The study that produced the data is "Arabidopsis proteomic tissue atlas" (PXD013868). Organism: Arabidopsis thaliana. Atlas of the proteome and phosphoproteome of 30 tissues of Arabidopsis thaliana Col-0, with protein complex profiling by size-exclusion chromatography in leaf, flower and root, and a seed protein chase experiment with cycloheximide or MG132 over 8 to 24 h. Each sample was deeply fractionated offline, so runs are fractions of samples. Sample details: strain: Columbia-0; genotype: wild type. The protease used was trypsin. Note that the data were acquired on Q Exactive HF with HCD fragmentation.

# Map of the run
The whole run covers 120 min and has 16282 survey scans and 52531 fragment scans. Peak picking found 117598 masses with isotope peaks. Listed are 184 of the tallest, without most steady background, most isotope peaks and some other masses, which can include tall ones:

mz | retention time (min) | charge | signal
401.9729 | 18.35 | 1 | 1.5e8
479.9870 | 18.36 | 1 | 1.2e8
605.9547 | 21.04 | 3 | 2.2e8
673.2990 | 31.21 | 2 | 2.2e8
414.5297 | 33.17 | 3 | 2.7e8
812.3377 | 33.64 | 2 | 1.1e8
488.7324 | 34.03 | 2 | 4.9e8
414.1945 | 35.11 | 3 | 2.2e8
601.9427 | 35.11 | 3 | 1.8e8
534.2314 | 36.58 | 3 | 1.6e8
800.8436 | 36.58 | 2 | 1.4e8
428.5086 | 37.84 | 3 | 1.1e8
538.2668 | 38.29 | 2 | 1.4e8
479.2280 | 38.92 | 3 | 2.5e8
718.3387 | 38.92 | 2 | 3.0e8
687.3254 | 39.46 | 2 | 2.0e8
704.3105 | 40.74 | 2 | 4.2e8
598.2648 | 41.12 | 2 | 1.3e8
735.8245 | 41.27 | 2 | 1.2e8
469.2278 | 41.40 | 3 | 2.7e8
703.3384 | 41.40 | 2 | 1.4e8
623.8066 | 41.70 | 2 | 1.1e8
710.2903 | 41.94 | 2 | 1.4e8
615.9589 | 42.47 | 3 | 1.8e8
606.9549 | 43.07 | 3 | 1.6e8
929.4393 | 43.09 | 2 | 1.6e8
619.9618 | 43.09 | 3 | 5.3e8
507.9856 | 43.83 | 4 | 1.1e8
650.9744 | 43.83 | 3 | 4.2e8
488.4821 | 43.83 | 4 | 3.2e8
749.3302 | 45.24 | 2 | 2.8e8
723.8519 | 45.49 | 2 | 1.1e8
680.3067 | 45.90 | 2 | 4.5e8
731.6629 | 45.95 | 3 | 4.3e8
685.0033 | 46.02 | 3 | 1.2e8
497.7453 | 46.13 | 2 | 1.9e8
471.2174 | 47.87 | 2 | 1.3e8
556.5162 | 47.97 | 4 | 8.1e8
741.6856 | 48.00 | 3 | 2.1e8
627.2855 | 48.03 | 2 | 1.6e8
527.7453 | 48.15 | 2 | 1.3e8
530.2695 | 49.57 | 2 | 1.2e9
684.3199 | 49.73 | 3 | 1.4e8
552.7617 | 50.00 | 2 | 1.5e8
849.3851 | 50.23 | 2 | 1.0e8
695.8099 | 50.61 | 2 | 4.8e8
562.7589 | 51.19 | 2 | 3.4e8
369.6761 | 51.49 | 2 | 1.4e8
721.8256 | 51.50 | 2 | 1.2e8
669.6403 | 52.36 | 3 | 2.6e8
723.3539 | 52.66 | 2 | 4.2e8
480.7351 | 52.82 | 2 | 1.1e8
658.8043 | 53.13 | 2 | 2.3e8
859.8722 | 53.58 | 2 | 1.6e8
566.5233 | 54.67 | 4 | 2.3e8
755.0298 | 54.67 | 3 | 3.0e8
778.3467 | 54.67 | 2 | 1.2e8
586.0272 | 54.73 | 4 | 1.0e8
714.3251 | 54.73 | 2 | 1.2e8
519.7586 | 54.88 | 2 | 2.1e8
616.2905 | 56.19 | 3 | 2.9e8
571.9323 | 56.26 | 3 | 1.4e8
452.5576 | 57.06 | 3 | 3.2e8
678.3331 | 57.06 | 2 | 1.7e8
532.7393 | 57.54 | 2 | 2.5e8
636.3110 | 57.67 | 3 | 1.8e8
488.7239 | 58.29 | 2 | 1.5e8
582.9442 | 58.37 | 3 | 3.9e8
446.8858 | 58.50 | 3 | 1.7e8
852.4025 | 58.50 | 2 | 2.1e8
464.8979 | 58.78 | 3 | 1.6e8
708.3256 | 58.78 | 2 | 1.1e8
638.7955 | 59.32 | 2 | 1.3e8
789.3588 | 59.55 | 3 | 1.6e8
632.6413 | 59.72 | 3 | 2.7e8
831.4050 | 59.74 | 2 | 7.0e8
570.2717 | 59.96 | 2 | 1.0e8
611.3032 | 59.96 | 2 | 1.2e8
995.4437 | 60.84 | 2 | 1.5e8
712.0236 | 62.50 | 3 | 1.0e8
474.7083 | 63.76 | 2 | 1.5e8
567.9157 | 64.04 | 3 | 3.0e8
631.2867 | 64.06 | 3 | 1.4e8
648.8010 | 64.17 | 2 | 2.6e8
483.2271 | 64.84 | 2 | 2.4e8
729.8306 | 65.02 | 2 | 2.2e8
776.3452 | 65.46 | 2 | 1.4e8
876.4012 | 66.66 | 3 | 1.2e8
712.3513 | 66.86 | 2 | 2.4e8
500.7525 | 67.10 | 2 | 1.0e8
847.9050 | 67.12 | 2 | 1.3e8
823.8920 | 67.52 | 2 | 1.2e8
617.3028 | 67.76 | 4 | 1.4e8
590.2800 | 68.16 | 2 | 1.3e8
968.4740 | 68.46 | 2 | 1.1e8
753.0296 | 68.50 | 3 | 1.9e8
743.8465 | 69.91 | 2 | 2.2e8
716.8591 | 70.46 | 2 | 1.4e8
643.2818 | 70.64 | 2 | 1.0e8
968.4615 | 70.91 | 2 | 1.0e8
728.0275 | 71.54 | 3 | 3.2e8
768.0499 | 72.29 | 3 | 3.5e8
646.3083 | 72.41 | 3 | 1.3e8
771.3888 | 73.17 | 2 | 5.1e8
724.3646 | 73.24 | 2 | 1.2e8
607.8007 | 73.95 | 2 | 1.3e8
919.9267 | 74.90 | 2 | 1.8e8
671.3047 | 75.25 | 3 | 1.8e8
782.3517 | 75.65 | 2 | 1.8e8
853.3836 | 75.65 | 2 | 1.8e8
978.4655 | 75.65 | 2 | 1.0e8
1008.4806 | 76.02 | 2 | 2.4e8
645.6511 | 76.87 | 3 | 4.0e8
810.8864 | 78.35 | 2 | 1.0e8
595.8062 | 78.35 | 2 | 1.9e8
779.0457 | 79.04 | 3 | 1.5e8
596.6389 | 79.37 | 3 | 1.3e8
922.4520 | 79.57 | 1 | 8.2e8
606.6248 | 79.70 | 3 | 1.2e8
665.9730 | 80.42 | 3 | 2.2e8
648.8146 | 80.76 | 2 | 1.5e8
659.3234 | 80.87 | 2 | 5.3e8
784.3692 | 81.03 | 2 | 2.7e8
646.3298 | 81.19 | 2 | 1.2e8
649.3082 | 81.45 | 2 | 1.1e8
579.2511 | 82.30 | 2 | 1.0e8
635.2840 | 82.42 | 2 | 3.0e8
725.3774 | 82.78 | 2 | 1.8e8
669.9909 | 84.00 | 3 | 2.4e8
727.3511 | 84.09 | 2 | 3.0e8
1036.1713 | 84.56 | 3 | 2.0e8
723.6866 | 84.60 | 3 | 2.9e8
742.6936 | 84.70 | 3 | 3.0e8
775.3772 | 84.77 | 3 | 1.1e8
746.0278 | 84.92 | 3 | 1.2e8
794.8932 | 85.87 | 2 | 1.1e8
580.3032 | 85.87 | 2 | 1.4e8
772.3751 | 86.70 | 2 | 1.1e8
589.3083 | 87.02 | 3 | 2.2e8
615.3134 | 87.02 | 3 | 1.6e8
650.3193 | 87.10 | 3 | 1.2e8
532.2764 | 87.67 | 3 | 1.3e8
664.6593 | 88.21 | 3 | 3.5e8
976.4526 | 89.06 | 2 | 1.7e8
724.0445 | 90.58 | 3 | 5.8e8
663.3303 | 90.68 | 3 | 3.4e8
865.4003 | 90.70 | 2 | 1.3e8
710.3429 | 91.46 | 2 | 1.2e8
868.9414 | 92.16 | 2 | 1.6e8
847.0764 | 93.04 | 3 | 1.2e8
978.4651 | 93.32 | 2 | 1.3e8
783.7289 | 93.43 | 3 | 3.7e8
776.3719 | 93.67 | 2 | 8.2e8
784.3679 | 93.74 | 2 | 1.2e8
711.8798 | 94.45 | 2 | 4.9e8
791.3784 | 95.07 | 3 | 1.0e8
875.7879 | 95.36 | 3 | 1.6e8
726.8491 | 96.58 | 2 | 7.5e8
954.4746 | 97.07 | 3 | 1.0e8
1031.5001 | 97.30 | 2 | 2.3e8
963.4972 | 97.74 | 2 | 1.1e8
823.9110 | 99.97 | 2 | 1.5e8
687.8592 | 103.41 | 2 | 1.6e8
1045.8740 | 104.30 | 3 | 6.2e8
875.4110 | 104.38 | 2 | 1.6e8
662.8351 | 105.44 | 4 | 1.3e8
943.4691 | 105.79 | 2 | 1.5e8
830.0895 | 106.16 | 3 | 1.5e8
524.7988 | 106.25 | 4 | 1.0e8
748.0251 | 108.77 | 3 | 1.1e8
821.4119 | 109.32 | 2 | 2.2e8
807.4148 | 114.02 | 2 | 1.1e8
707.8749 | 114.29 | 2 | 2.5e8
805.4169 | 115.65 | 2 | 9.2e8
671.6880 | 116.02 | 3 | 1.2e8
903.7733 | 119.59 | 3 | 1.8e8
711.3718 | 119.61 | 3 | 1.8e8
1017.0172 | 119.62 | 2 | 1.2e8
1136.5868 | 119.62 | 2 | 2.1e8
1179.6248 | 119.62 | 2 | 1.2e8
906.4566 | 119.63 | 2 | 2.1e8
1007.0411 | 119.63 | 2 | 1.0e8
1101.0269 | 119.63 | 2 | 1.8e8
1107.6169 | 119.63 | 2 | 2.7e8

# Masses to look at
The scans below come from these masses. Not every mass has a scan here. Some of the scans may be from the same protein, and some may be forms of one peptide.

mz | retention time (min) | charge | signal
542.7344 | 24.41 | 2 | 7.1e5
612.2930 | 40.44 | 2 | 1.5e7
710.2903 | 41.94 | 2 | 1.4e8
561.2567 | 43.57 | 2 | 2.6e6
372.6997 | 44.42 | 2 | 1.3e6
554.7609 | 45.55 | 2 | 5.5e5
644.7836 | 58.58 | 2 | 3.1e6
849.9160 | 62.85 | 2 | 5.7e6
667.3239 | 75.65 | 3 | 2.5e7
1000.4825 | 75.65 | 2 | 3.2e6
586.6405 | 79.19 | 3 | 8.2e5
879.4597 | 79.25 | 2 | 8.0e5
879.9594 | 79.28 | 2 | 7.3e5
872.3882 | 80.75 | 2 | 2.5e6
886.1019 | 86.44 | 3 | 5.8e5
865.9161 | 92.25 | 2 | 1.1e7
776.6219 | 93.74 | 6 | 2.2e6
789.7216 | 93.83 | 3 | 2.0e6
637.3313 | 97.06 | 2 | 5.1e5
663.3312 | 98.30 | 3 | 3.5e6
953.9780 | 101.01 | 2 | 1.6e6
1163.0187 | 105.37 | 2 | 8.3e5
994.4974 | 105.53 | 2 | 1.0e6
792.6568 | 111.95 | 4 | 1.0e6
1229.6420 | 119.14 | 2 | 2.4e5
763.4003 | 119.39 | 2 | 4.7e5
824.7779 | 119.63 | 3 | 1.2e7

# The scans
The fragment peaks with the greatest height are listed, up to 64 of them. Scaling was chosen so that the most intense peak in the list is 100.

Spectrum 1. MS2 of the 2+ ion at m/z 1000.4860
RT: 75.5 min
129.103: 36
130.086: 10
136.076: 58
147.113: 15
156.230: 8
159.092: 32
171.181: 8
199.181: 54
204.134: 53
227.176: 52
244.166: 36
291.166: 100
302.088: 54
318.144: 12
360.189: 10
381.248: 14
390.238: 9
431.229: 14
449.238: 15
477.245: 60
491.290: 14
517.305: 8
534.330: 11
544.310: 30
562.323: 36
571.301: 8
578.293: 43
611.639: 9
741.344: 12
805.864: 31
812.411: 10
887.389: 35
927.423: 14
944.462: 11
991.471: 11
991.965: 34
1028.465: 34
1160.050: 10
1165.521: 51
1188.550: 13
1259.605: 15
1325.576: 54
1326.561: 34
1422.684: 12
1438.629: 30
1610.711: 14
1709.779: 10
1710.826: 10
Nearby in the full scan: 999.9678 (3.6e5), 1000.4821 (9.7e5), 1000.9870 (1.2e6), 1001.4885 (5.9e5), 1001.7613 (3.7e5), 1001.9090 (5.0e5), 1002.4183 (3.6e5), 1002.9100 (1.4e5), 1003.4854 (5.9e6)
Best hit: ILYTALC[Carbamidomethyl]HTDAYTWSGK (confident)
Protein: Alcohol dehydrogenase class-3 (ADH2, Q96533)
Fragment assignments:
129.103 y(1)-H2O
130.086 y(1)-NH3
136.076 Imm-Y
147.113 y(1)
159.092 Imm-W
199.181 a(2)
204.134 y(2)
227.176 b(2)
291.166 y(3)
390.238 b(3)
449.238 int(LYTA)
477.245 y(4)
491.290 b(4)
534.330 a(5)
544.310 b(5)-H2O
562.323 b(5)
578.293 y(5)
741.344 y(6)
805.864 y(14)²⁺
887.389 y(15)²⁺
927.423 y(8)
991.471 parent-H2O²⁺
991.965 parent-NH3²⁺
1028.465 y(9)
1165.521 y(10)
1188.550 b(10)
1259.605 b(11)
1325.576 y(11)
1422.684 b(12)
1438.629 y(12)
1610.711 y(14)
1709.779 b(14)

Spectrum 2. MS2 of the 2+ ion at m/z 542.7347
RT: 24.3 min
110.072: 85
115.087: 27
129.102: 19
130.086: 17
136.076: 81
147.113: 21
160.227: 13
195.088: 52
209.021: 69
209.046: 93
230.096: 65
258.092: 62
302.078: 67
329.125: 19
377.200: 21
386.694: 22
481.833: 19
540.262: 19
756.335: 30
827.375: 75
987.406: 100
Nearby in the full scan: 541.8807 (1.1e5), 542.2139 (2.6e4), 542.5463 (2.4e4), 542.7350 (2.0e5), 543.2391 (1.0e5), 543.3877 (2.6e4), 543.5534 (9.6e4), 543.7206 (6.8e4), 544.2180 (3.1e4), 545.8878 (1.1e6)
Best hit: PC[Carbamidomethyl]ASEYTEK (confident)
Protein: Serine carboxypeptidase-like 34 (SCPL34, Q0WPR4)
Fragment assignments:
129.102 y(1)-H2O
130.086 y(1)-NH3
136.076 Imm-Y
147.113 y(1)
230.096 a(2)
258.092 b(2)
329.125 b(3)
377.200 y(3)
540.262 y(4)
756.335 y(6)
827.375 y(7)
987.406 y(8)

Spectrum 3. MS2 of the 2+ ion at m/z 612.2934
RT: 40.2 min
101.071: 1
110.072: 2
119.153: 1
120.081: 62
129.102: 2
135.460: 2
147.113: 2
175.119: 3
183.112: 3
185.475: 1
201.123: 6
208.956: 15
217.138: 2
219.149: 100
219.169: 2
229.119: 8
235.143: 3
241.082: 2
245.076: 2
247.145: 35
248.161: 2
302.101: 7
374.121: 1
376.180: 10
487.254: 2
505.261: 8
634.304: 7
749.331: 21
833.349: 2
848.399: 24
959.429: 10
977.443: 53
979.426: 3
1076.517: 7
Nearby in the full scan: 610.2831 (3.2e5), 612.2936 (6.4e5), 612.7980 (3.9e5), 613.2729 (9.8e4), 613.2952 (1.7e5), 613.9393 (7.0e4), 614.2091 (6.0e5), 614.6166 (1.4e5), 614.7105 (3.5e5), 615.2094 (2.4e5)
Best hit: FVEVDEEQTK (confident)
Protein: Small ribosomal subunit protein bS1c (RPS1, Q93VC7)
Fragment assignments:
101.071 Imm-Q
120.081 Imm-F
129.102 y(1)-H2O
147.113 y(1)
201.123 int(VE-CO)
219.149 a(2)
229.119 int(VE)
245.076 int(DE)
247.145 b(2)
248.161 y(2)
374.121 int(DEE)
487.254 y(4)-H2O
505.261 y(4)
634.304 y(5)
749.331 y(6)
848.399 y(7)
959.429 y(8)-H2O
977.443 y(8)
1076.517 y(9)

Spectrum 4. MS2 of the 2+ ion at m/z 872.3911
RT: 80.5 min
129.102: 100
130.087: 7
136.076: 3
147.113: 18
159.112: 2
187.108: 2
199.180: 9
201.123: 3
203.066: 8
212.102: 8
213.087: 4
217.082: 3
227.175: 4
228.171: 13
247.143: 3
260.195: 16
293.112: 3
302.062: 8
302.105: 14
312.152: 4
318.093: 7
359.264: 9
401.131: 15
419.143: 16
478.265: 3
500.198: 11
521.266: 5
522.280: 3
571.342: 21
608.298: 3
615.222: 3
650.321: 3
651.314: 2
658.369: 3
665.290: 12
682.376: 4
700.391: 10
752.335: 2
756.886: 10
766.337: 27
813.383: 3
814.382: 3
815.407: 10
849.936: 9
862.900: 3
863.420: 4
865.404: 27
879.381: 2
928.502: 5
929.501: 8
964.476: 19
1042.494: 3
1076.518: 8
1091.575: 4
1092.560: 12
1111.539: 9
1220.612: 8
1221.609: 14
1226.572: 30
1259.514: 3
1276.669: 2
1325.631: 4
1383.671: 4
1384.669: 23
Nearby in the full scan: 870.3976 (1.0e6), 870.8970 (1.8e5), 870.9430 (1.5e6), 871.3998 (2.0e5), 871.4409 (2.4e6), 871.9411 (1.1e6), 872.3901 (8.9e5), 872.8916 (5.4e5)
Best hit: SDDTVDFVVTGSW[Oxidation]GDK (likely)
Protein: Phosphoserine aminotransferase 1, chloroplastic (PSAT1, Q96255), if the peptide is right
Fragment assignments:
129.102 y(1)-H2O
130.087 y(1)-NH3
147.113 y(1)
203.066 b(2)
318.093 b(3)
401.131 b(4)-H2O
419.143 b(4)
500.198 b(5)-H2O
615.222 b(6)-H2O
665.290 y(6)
766.337 y(7)
865.404 y(8)
879.381 b(8)
964.476 y(9)
1111.539 y(10)
1226.572 y(11)
1325.631 y(12)

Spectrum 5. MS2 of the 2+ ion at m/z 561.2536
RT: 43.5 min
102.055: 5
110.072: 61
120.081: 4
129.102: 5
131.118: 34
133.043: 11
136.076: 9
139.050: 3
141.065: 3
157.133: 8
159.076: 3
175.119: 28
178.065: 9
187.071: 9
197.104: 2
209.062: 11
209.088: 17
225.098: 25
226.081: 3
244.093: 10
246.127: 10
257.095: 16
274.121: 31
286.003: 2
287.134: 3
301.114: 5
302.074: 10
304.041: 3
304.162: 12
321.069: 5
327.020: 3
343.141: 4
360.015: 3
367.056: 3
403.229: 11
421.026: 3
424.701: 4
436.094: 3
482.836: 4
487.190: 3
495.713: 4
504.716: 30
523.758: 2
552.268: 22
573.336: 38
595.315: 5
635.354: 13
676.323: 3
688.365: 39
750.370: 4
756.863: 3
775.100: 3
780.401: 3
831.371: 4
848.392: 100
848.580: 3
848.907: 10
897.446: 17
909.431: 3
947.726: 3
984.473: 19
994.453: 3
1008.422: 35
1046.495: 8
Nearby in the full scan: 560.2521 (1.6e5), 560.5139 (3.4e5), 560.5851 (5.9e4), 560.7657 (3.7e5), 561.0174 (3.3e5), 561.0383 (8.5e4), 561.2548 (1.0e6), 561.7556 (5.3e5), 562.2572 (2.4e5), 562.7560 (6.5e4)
Best hit: IC[Carbamidomethyl]C[Carbamidomethyl]DGLVER (probable)
Protein: Indole-3-acetaldehyde oxidase (AAO1, Q7G193)
Fragment assignments:
102.055 Imm-E
133.043 Imm-C(cam)
175.119 y(1)
246.127 a(2)
274.121 b(2)
287.134 y(2)-NH3
304.162 y(2)
321.069 int(C[Carbamidomethyl]C[Carbamidomethyl])
403.229 y(3)
424.701 y(7)²⁺
436.094 int(C[Carbamidomethyl]C[Carbamidomethyl]D)
495.713 y(8)-H2O²⁺
504.716 y(8)²⁺
573.336 y(5)
688.365 y(6)
831.371 y(7)-NH3
848.392 y(7)
1008.422 y(8)

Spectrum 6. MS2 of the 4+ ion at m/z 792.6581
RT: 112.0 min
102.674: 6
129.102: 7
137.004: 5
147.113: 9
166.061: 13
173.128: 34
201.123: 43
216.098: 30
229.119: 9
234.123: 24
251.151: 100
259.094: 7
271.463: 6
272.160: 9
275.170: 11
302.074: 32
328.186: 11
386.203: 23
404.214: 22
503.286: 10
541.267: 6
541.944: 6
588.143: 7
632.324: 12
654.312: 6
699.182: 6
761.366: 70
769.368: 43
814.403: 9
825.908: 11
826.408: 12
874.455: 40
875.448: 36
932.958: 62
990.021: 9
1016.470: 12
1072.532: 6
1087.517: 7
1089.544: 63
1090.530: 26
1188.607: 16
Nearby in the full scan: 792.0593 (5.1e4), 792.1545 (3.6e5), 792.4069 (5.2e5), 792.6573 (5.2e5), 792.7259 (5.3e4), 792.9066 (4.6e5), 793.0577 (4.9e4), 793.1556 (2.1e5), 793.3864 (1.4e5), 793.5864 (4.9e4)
Best hit: LHPVKDM[Oxidation]NIQDTEIVDLVSQIEEVEQK at M+2 (confident)
Protein: DExH-box ATP-dependent RNA helicase DExH10 (HEN2, Q9ZVW2)
Fragment assignments:
129.102 y(1)-H2O
147.113 y(1)
201.123 int(DL-CO)
216.098 int(SQ)
229.119 int(DL)
251.151 b(2)
259.094 int(EE)
275.170 y(2)
328.186 int(IVD)
386.203 y(3)-H2O
404.214 y(3)
503.286 y(4)
632.324 y(5)
654.312 b(11)²⁺
761.366 y(6)
769.368 b(13)²⁺
825.908 b(14)²⁺
826.408 b(14)²⁺ 13C
874.455 y(7)
875.448 b(15)²⁺
932.958 b(16)²⁺
1072.532 y(9)-NH3
1089.544 y(9)
1188.607 y(10)

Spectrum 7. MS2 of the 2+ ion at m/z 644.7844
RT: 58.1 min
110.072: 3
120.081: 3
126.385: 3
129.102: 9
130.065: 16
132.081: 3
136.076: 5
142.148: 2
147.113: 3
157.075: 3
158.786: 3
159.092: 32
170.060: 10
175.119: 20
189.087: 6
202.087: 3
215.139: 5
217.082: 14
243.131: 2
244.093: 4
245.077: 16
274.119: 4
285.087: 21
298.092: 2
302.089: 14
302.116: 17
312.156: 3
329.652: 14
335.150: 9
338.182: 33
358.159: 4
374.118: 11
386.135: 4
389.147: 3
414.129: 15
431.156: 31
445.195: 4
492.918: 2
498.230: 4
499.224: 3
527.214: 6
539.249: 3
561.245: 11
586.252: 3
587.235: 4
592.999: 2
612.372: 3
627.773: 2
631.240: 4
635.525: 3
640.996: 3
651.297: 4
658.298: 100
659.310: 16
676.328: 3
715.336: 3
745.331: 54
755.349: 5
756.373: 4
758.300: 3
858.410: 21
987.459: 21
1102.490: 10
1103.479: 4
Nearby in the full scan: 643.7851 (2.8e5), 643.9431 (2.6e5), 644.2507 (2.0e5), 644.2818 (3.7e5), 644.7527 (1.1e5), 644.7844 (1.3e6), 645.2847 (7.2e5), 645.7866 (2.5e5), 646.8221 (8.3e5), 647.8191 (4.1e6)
Best hit: WDELSPPEC[Carbamidomethyl]R (confident)
Protein: Protein HASTY 1 (HST1, Q0WP44)
Fragment assignments:
159.092 Imm-W
175.119 y(1)
217.082 int(DE-CO)
245.077 int(DE)
274.119 a(2)
302.116 b(2)
329.652 y(5)²⁺
335.150 y(2)
358.159 int(DEL)
431.156 b(3)
445.195 int(DELS)
561.245 y(4)
658.298 y(5)
745.331 y(6)
858.410 y(7)
987.459 y(8)
1102.490 y(9)

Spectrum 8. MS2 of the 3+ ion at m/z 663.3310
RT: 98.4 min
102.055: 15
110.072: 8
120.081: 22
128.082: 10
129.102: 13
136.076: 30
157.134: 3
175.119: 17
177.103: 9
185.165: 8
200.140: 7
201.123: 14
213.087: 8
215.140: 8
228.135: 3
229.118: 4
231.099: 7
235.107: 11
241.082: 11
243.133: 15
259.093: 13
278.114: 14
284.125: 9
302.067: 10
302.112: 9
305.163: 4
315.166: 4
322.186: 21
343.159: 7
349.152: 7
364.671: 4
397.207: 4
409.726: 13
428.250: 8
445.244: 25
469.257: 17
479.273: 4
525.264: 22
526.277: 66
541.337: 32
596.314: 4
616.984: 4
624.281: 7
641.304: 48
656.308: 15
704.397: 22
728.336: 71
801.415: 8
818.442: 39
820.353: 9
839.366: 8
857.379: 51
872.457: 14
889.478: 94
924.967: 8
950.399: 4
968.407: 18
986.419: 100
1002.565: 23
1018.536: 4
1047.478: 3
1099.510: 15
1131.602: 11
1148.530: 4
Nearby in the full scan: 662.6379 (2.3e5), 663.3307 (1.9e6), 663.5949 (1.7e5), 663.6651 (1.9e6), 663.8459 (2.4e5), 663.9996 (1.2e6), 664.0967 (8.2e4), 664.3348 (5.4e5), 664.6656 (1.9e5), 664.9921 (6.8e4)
Best hit: KADLLYNAIEESN[Deamidated]GFFR (confident)
Protein: Phosphoserine aminotransferase 1, chloroplastic (PSAT1, Q96255)
Fragment assignments:
102.055 Imm-E
120.081 Imm-F
136.076 Imm-Y
175.119 y(1)
200.140 b(2)
201.123 int(DL-CO)
215.140 int(IE-CO)
229.118 int(DL)
231.099 int(EE-CO)
241.082 int(EE-H2O)
243.133 int(IE)
259.093 int(EE)
278.114 int(YN)
305.163 y(2)-NH3
315.166 b(3)
322.186 y(2)
349.152 int(YNA)
364.671 y(6)²⁺
409.726 b(7)²⁺
428.250 b(4)
445.244 b(8)²⁺
469.257 y(3)
526.277 y(4)
541.337 b(5)
624.281 y(5)-NH3
641.304 y(5)
704.397 b(6)
728.336 y(6)
801.415 b(7)-NH3
818.442 b(7)
839.366 y(7)-H2O
857.379 y(7)
872.457 b(8)-NH3
889.478 b(8)
968.407 y(8)-H2O
986.419 y(8)
1002.565 b(9)
1099.510 y(9)
1131.602 b(10)

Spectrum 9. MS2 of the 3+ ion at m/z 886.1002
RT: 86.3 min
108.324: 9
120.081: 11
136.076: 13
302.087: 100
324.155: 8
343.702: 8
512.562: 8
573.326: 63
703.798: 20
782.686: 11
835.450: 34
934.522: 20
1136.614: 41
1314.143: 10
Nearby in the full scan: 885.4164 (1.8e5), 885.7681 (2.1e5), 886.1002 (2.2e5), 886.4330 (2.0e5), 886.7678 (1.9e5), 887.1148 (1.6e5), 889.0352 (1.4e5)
Best hit: GVSHPPEPDDM[Oxidation]DLITTVYVPISEK at M+1 (possible)
Protein: non-specific serine/threonine protein kinase (Q8RY37), if the peptide is right
Fragment assignments:
136.076 Imm-Y
324.155 int(PPE)
573.326 y(5)
703.798 b(13)²⁺
835.450 y(7)
934.522 y(8)
1136.614 y(10)

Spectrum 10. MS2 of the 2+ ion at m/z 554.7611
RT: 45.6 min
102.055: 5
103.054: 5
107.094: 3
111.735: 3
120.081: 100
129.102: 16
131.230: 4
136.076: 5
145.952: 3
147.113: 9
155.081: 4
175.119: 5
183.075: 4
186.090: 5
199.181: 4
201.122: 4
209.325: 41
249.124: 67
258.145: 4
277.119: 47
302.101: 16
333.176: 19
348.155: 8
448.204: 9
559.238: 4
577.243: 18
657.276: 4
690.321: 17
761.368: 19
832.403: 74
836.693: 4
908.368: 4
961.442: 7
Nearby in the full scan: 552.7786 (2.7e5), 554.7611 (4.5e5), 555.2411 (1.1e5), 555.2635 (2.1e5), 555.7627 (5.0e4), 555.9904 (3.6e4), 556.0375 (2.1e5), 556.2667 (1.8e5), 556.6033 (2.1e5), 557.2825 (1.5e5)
Best hit: FEAALEN[Deamidated]GEK (confident)
Protein: Protein transport protein SEC31 homolog A (SEC31A, F4ICD9)
Fragment assignments:
102.055 Imm-E
120.081 Imm-F
129.102 y(1)-H2O
147.113 y(1)
249.124 a(2)
258.145 y(2)-H2O
277.119 b(2)
333.176 y(3)
348.155 b(3)
448.204 y(4)
559.238 y(5)-H2O
577.243 y(5)
690.321 y(6)
761.368 y(7)
832.403 y(8)
961.442 y(9)

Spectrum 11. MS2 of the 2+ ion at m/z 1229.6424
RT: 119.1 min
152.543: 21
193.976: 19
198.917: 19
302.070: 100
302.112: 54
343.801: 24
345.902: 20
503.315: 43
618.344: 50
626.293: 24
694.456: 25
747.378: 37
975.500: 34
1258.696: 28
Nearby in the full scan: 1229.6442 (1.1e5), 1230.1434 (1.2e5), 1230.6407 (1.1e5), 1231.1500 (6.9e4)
Best hit: WSSPVSVSELQGLLEVEN[Deamidated]GLSVK (unlikely) / WSSPVSVSEIQGLLEVEN[Deamidated]GLSVK (unlikely)
Protein: Indole-3-acetaldehyde oxidase (AAO1, Q7G193), if the peptide is right
Fragment assignments for the first candidate:
503.315 y(5)
618.344 y(6)
626.293 b(6)-H2O
747.378 y(7)
975.500 y(9)
1258.696 y(12)

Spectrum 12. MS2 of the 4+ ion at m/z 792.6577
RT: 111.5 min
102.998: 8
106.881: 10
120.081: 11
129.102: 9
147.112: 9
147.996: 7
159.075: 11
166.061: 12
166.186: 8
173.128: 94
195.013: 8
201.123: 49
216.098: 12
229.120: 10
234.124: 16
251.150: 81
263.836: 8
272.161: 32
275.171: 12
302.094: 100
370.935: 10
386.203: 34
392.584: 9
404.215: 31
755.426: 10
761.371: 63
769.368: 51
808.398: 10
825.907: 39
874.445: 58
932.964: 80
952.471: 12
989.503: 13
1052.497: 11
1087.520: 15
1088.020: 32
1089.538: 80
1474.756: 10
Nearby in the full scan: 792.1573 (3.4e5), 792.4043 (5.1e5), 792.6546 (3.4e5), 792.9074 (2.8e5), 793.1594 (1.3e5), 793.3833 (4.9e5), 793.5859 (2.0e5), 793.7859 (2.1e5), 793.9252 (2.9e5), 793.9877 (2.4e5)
Best hit: LHPVKDM[Oxidation]NIQDTEIVDLVSQIEEVEQK at M+2 (probable)
Protein: DExH-box ATP-dependent RNA helicase DExH10 (HEN2, Q9ZVW2)
Fragment assignments:
129.102 y(1)-H2O
147.112 y(1)
201.123 int(DL-CO)
216.098 int(SQ)
229.120 int(DL)
251.150 b(2)
275.171 y(2)
386.203 y(3)-H2O
404.215 y(3)
761.371 y(6)
769.368 b(13)²⁺
825.907 b(14)²⁺
874.445 y(7)
932.964 b(16)²⁺
989.503 b(17)²⁺
1089.538 y(9)

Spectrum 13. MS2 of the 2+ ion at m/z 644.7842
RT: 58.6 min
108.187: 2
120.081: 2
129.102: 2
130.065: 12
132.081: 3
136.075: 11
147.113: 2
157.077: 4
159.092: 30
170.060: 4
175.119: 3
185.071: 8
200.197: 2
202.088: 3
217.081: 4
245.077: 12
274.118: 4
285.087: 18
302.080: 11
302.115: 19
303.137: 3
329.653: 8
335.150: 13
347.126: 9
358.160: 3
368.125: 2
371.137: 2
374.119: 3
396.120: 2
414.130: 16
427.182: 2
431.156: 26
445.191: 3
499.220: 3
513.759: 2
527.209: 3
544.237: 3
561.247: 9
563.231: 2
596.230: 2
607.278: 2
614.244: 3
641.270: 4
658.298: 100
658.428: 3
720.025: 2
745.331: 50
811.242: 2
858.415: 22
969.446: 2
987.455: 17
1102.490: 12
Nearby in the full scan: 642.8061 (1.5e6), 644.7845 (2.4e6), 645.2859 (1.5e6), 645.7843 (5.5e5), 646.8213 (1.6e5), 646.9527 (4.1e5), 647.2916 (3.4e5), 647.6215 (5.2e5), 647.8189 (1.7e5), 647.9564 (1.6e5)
Same precursor as scan 7. Recurring here: scan 7's y(2), y(4), y(5), y(5)²⁺, y(6), y(7), y(8) and y(9).
Best hit: WDELSPPEC[Carbamidomethyl]R (confident)
Protein: Protein HASTY 1 (HST1, Q0WP44)
Fragment assignments:
159.092 Imm-W
175.119 y(1)
217.081 int(DE-CO)
245.077 int(DE)
274.118 a(2)
302.115 b(2)
329.653 y(5)²⁺
335.150 y(2)
358.160 int(DEL)
431.156 b(3)
445.191 int(DELS)
544.237 b(4)
561.247 y(4)
641.270 y(5)-NH3
658.298 y(5)
745.331 y(6)
858.415 y(7)
969.446 y(8)-H2O
987.455 y(8)
1102.490 y(9)

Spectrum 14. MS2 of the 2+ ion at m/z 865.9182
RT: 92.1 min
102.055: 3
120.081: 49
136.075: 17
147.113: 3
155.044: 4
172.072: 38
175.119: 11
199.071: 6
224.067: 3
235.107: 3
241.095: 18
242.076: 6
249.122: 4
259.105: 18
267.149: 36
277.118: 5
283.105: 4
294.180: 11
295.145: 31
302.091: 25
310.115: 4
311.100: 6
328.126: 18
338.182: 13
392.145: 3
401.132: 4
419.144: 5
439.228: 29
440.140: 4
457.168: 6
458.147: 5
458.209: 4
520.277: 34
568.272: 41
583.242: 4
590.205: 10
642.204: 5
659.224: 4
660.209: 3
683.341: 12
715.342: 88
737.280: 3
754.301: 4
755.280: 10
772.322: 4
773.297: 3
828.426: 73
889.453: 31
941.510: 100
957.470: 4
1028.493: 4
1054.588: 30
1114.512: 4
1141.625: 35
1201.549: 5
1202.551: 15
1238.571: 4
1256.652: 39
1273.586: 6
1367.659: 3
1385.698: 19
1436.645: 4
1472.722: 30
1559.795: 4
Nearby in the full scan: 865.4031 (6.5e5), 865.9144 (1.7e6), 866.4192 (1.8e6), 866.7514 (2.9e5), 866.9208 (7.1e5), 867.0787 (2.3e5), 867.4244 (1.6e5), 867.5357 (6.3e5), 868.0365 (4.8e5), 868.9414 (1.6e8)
Best hit: NGSSEDSILLFETYR (confident)
Protein: Indole-3-acetaldehyde oxidase (AAO1, Q7G193)
Fragment assignments:
102.055 Imm-E
120.081 Imm-F
136.075 Imm-Y
155.044 b(2)-NH3
172.072 b(2)
175.119 y(1)
241.095 b(3)-H2O
242.076 b(3)-NH3
249.122 int(FE-CO)
259.105 b(3)
277.118 int(FE)
328.126 b(4)-H2O
338.182 y(2)
419.144 int(SSED)
439.228 y(3)
457.168 b(5)-H2O
458.147 b(5)-NH3
568.272 y(4)
590.205 b(6)
659.224 b(7)-H2O
660.209 b(7)-NH3
715.342 y(5)
773.297 b(8)-NH3
828.426 y(6)
941.510 y(7)
1054.588 y(8)
1141.625 y(9)
1256.652 y(10)
1385.698 y(11)
1472.722 y(12)
Likely co-fragmented peptide: FFYASSAC[Carbamidomethyl]IYPEFK, charge 2, m/z 865.40; its peaks: y(1) 147.113, y(2) 294.180, b(2) 295.145, b(3) 458.209, y(4) 520.277, y(5) 683.341, y(10) 1201.549

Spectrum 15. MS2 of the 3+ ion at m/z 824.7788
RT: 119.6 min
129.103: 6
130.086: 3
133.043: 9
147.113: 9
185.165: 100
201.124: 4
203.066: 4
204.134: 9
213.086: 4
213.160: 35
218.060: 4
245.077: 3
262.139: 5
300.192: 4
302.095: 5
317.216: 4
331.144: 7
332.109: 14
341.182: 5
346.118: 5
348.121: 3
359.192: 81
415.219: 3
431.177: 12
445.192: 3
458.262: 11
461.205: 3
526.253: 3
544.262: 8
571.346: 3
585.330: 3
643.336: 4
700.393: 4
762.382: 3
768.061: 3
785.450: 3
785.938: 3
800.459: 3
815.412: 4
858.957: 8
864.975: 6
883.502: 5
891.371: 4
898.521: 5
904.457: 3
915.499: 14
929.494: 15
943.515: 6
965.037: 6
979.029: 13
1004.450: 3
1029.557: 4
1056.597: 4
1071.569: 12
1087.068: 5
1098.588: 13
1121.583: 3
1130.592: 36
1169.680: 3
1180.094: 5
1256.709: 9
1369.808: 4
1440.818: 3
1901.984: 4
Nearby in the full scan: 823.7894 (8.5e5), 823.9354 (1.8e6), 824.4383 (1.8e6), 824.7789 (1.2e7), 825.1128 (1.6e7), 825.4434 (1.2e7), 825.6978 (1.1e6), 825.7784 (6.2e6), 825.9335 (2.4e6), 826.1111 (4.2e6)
Best hit: VISDEVLM[Oxidation]EAISLLKDEIVPDK (confident)
Protein: Indole-3-acetaldehyde oxidase (AAO1, Q7G193)
Fragment assignments:
129.103 y(1)-H2O
130.086 y(1)-NH3
147.113 y(1)
185.165 a(2)
201.124 int(IS)
203.066 int(SD)
213.086 int(PD)
213.160 b(2)
245.077 int(DE)
262.139 y(2)
300.192 b(3)
332.109 int(SDE)
341.182 y(3)-H2O
348.121 int(M[Oxidation]EA)
359.192 y(3)
415.219 b(4)
431.177 int(SDEV)
445.192 int(ISDE)
458.262 y(4)
461.205 int(LM[Oxidation]EA)
526.253 b(5)-H2O
544.262 b(5)
571.346 y(5)
643.336 b(6)
700.393 y(6)
785.450 y(14)²⁺
815.412 y(7)
858.957 y(15)²⁺
883.502 y(16)-CH4SO²⁺
915.499 y(16)²⁺
943.515 y(8)
965.037 y(17)²⁺
1029.557 y(18)²⁺
1056.597 y(9)
1087.068 y(19)²⁺
1098.588 y(20)-CH4SO²⁺
1121.583 y(20)-H2O²⁺
1130.592 y(20)²⁺
1169.680 y(10)
1256.709 y(11)
1369.808 y(12)
1440.818 y(13)
1901.984 b(17)

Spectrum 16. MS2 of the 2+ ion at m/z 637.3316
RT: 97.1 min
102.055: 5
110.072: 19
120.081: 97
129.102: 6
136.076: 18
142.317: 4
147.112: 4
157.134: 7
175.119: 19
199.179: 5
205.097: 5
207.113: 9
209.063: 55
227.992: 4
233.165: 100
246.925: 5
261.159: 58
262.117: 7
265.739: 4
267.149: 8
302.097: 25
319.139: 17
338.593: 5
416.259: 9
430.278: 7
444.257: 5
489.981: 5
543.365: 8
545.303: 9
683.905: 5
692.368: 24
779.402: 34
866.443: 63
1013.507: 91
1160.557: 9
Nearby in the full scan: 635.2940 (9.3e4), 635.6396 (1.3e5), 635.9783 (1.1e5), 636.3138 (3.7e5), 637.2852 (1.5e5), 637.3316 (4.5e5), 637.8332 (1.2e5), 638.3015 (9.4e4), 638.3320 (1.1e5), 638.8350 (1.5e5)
Best hit: IFFSSFEGLAR (confident)
Protein: Protein KINKY POLLEN (KIP, Q6IMT0)
Fragment assignments:
102.055 Imm-E
120.081 Imm-F
175.119 y(1)
233.165 a(2)
261.159 b(2)
416.259 y(4)
545.303 y(5)
692.368 y(6)
779.402 y(7)
866.443 y(8)
1013.507 y(9)
1160.557 y(10)

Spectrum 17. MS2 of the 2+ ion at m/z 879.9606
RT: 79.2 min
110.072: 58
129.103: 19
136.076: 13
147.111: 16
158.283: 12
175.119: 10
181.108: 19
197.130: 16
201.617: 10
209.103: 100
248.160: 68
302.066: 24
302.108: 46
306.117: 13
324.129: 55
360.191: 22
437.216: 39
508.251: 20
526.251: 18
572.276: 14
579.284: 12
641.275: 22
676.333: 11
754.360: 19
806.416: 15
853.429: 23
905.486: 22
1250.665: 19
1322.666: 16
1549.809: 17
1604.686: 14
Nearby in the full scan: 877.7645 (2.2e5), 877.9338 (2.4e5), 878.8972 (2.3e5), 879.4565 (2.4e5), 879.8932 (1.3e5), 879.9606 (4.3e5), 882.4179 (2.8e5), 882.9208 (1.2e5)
Best hit: HADIAANLVVIDYDTK at M+1 (confident)
Protein: Indole-3-acetaldehyde oxidase (AAO1, Q7G193)
Fragment assignments:
110.072 Imm-H
129.103 y(1)-H2O
136.076 Imm-Y
147.111 y(1)
181.108 a(2)
209.103 b(2)
248.160 y(2)
306.117 b(3)-H2O
324.129 b(3)
437.216 b(4)
508.251 b(5)
526.251 y(4)
579.284 b(6)
641.275 y(5)
754.360 y(6)
806.416 b(8)
853.429 y(7)
905.486 b(9)
1250.665 y(11)
1549.809 y(14)

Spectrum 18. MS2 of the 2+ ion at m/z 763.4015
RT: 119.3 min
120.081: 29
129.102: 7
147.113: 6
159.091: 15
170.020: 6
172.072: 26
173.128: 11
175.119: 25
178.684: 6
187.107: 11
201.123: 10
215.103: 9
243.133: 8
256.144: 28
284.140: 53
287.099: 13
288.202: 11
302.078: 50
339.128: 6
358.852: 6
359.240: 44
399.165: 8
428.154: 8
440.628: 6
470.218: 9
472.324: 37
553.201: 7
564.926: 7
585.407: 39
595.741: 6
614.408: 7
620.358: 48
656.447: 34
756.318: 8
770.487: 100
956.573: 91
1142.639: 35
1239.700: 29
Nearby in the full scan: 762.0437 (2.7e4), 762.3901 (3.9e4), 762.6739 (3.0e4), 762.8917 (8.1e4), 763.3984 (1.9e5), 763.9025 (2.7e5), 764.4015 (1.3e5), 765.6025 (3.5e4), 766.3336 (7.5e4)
Best hit: GNDPWWNAILAIR (confident)
Protein: non-specific serine/threonine protein kinase (Q8RY37)
Fragment assignments:
159.091 Imm-W
172.072 b(2)
175.119 y(1)
256.144 int(PW-CO)
284.140 int(PW)
287.099 b(3)
288.202 y(2)
359.240 y(3)
399.165 int(DPW)
470.218 int(PWW)
472.324 y(4)
553.201 b(5)-NH3
585.407 y(5)
620.358 y(10)²⁺
656.447 y(6)
756.318 b(6)
770.487 y(7)
956.573 y(8)
1142.639 y(9)
1239.700 y(10)

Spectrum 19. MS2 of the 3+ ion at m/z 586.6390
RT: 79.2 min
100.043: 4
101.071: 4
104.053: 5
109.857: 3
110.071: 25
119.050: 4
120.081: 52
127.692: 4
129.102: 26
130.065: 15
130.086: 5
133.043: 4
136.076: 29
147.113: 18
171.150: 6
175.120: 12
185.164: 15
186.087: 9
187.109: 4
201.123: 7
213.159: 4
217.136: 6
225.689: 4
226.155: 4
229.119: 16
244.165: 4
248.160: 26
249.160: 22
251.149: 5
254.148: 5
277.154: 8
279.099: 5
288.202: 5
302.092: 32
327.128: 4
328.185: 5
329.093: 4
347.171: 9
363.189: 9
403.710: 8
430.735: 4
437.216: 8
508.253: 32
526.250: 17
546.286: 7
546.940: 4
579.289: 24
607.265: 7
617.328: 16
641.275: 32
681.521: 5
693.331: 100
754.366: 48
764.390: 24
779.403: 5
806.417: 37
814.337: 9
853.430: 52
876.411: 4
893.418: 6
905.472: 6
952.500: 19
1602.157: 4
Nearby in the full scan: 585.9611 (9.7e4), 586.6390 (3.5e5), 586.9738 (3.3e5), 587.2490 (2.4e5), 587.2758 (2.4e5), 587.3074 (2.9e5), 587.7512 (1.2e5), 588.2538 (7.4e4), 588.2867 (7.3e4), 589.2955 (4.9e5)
Best hit: HADIAANLVVIDYDTK (confident)
Protein: Indole-3-acetaldehyde oxidase (AAO1, Q7G193)
Fragment assignments:
110.071 Imm-H
129.102 y(1)-H2O
130.086 y(1)-NH3
136.076 Imm-Y
147.113 y(1)
185.164 int(LV-CO)
186.087 int(AN)
201.123 int(DI-CO)
213.159 int(LV)
229.119 int(DI)
248.160 y(2)
279.099 int(DY)
328.185 int(VID)
347.171 b(7)²⁺
363.189 y(3)
403.710 b(8)²⁺
437.216 b(4)
508.253 b(5)
526.250 y(4)
579.289 b(6)
617.328 y(11)-NH3²⁺
641.275 y(5)
693.331 b(7)
754.366 y(6)
806.417 b(8)
853.430 y(7)
952.500 y(8)

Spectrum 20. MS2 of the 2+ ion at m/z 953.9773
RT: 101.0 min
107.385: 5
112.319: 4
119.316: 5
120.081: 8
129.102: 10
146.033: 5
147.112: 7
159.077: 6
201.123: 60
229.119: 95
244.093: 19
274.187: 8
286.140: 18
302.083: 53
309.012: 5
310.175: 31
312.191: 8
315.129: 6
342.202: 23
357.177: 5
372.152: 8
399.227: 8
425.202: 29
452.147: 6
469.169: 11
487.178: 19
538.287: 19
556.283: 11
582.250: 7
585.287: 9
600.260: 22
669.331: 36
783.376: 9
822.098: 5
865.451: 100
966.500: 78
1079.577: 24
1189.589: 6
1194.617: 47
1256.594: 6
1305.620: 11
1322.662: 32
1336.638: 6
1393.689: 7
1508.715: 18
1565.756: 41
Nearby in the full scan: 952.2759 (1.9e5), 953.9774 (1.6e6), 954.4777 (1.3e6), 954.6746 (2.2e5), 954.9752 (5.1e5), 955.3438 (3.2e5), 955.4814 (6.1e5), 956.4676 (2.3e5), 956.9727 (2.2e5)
Best hit: DLIGN[Deamidated]AQDITPVMLDYK (confident)
Protein: Phosphoserine aminotransferase 1, chloroplastic (PSAT1, Q96255)
Fragment assignments:
129.102 y(1)-H2O
147.112 y(1)
201.123 a(2)
229.119 b(2)
244.093 int(QD)
286.140 int(IGN[Deamidated])
310.175 y(2)
312.191 int(ITP)
315.129 int(N[Deamidated]AQ)
342.202 b(3)
357.177 int(QDI)
372.152 int(GN[Deamidated]AQ)
399.227 b(4)
425.202 y(3)
538.287 y(4)
556.283 int(PVMLD)
585.287 b(6)
669.331 y(5)
783.376 y(14)²⁺
865.451 y(7)
966.500 y(8)
1079.577 y(9)
1194.617 y(10)
1305.620 y(11)-NH3
1322.662 y(11)
1393.689 y(12)
1508.715 y(13)
1565.756 y(14)

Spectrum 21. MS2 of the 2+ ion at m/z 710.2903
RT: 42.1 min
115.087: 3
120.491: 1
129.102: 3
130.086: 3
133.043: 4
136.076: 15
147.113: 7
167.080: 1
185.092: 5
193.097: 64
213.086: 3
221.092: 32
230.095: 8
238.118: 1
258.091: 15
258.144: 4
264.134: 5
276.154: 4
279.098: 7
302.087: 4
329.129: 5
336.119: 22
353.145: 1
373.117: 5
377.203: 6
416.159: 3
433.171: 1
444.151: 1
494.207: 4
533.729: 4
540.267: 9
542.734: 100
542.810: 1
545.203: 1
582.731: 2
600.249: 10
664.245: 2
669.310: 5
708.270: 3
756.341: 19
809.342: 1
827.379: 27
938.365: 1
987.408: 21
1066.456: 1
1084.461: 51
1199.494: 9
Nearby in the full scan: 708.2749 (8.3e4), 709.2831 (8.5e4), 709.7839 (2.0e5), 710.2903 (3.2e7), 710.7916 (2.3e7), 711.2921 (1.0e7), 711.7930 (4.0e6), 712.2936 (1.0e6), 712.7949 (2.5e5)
Compared with scan 2, the neutral mass is about 335.11 Da heavier. Shared peaks include that scan's y(1), y(3), y(4), y(6), y(7) and y(8). Shifted by that mass: that scan's b(3) to 664.245 (b(6) here).
Best hit: GYDPC[Carbamidomethyl]ASEYTEK (confident)
Protein: Serine carboxypeptidase-like 34 (SCPL34, Q0WPR4)
Fragment assignments:
129.102 y(1)-H2O
130.086 y(1)-NH3
133.043 Imm-C(cam)
136.076 Imm-Y
147.113 y(1)
185.092 int(DP-CO)
193.097 a(2)
213.086 int(DP)
221.092 b(2)
230.095 int(PC[Carbamidomethyl]-CO)
258.091 int(PC[Carbamidomethyl])
258.144 y(2)-H2O
276.154 y(2)
279.098 int(YD)
329.129 int(PC[Carbamidomethyl]A)
336.119 b(3)
373.117 int(DPC[Carbamidomethyl])
377.203 y(3)
416.159 int(PC[Carbamidomethyl]AS)
433.171 b(4)
444.151 int(DPC[Carbamidomethyl]A)
494.207 y(8)²⁺
533.729 y(9)-H2O²⁺
540.267 y(4)
542.734 y(9)²⁺
545.203 int(PC[Carbamidomethyl]ASE)
600.249 y(10)²⁺
664.245 b(6)
669.310 y(5)
708.270 int(PC[Carbamidomethyl]ASEY)
756.341 y(6)
827.379 y(7)
987.408 y(8)
1066.456 y(9)-H2O
1084.461 y(9)
1199.494 y(10)

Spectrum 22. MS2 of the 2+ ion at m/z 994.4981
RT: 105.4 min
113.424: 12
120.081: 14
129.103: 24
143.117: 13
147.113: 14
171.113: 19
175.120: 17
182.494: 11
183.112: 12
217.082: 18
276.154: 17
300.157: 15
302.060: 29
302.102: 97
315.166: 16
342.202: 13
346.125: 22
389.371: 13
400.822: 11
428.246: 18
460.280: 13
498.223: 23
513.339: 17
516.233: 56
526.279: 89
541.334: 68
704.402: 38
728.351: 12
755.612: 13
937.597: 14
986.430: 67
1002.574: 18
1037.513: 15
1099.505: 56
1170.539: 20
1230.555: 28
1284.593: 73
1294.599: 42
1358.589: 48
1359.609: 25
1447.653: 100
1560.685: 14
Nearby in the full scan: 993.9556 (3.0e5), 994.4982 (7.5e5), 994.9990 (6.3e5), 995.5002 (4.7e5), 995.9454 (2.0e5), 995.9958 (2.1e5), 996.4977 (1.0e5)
The same neutral mass as scan 8, at another charge, but 7 min later. Recurring here: scan 8's b(5), b(6), b(9), y(1), y(4), y(6), y(8) and y(9).
Best hit: KADLLYNAIEESN[Deamidated]GFFR (probable)
Protein: Phosphoserine aminotransferase 1, chloroplastic (PSAT1, Q96255)
Fragment assignments:
120.081 Imm-F
175.120 y(1)
183.112 b(2)-NH3
217.082 int(ES)
300.157 int(ADL)
315.166 b(3)
342.202 int(DLL)
346.125 int(EES)
428.246 b(4)
513.339 a(5)
526.279 y(4)
541.334 b(5)
704.402 b(6)
728.351 y(6)
986.430 y(8)
1002.574 b(9)
1099.505 y(9)
1170.539 y(10)
1284.593 y(11)
1447.653 y(12)

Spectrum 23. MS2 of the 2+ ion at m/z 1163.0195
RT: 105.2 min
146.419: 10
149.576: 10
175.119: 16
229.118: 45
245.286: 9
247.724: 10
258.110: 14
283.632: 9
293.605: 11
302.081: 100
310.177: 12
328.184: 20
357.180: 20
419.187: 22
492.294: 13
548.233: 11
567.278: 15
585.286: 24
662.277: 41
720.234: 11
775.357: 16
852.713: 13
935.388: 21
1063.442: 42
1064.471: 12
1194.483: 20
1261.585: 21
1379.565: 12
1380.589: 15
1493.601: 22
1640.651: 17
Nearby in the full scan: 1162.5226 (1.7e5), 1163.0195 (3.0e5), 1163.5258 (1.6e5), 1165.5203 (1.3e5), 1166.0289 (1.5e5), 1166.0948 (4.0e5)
Best hit: EVVEQVFNNAMQC[Carbamidomethyl]LNEEDR at M+1 (confident)
Protein: DExH-box ATP-dependent RNA helicase DExH10 (HEN2, Q9ZVW2)
Fragment assignments:
175.119 y(1)
229.118 b(2)
258.110 int(EQ)
310.177 b(3)-H2O
328.184 b(3)
419.187 y(3)
548.233 y(4)
567.278 b(5)-H2O
585.286 b(5)
662.277 y(5)
775.357 y(6)
935.388 y(7)
1063.442 y(8)
1194.483 y(9)
1261.585 b(11)
1379.565 y(11)
1493.601 y(12)

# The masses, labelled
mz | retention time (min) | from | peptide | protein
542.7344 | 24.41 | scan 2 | PC[Carbamidomethyl]ASEYTEK | SCPL34
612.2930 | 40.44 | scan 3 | FVEVDEEQTK | RPS1
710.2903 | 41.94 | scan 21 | GYDPC[Carbamidomethyl]ASEYTEK | SCPL34
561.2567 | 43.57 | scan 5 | IC[Carbamidomethyl]C[Carbamidomethyl]DGLVER | AAO1
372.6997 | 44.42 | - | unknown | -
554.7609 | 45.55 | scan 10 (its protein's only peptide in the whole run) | FEAALEN[Deamidated]GEK | SEC31A (rests on one peptide)
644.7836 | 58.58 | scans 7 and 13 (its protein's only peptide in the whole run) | WDELSPPEC[Carbamidomethyl]R | HST1 (rests on one peptide)
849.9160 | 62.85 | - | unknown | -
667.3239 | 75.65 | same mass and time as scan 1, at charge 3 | ILYTALC[Carbamidomethyl]HTDAYTWSGK | ADH2
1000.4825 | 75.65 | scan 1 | ILYTALC[Carbamidomethyl]HTDAYTWSGK | ADH2
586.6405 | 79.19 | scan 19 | HADIAANLVVIDYDTK | AAO1
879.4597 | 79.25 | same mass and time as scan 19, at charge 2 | HADIAANLVVIDYDTK | AAO1
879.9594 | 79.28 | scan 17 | HADIAANLVVIDYDTK at M+1 | AAO1
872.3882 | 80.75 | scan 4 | SDDTVDFVVTGSW[Oxidation]GDK (uncertain) | PSAT1, if the peptide is right
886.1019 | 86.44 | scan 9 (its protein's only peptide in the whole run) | GVSHPPEPDDM[Oxidation]DLITTVYVPISEK at M+1 (uncertain) | non-specific serine/threonine protein kinase (Q8RY37), if the peptide is right (rests on one peptide)
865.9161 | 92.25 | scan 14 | NGSSEDSILLFETYR | AAO1
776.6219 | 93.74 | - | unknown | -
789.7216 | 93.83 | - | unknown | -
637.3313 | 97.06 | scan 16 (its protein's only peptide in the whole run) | IFFSSFEGLAR | KIP (rests on one peptide)
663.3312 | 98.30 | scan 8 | KADLLYNAIEESN[Deamidated]GFFR | PSAT1
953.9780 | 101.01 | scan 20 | DLIGN[Deamidated]AQDITPVMLDYK | PSAT1
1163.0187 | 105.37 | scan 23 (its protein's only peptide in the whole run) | EVVEQVFNNAMQC[Carbamidomethyl]LNEEDR at M+1 | HEN2 (rests on one peptide)
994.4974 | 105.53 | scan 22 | KADLLYNAIEESN[Deamidated]GFFR | PSAT1
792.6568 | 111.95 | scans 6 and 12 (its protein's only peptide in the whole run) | LHPVKDM[Oxidation]NIQDTEIVDLVSQIEEVEQK at M+2 | HEN2 (rests on one peptide)
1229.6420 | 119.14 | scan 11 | WSSPVSVSELQGLLEVEN[Deamidated]GLSVK (only a guess) | AAO1, if the peptide is right
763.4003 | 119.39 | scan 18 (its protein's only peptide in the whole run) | GNDPWWNAILAIR | non-specific serine/threonine protein kinase (Q8RY37) (rests on one peptide)
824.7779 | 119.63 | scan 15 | VISDEVLM[Oxidation]EAISLLKDEIVPDK | AAO1

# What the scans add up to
- Scans 2 and 21: 2 peptides of Serine carboxypeptidase-like 34 (SCPL34, Q0WPR4). These scans cover residues 347-358 of its 499 residues.
- Scans 5, 14, 15, 17 and 19: 4 peptides of Indole-3-acetaldehyde oxidase (AAO1, Q7G193). These scans cover residues 431-445, 504-525, 705-720 and 1133-1141 of its 1368 residues. Scan 11 may belong here too.
- Scans 6, 12 and 23: 2 peptides of DExH-box ATP-dependent RNA helicase DExH10 (HEN2, Q9ZVW2). These scans cover residues 368-386 and 730-756 of its 995 residues.
- Scans 8, 20 and 22: 2 peptides of Phosphoserine aminotransferase 1, chloroplastic (PSAT1, Q96255). These scans cover residues 280-296 and 339-355 of its 430 residues. Scan 4 may belong here too.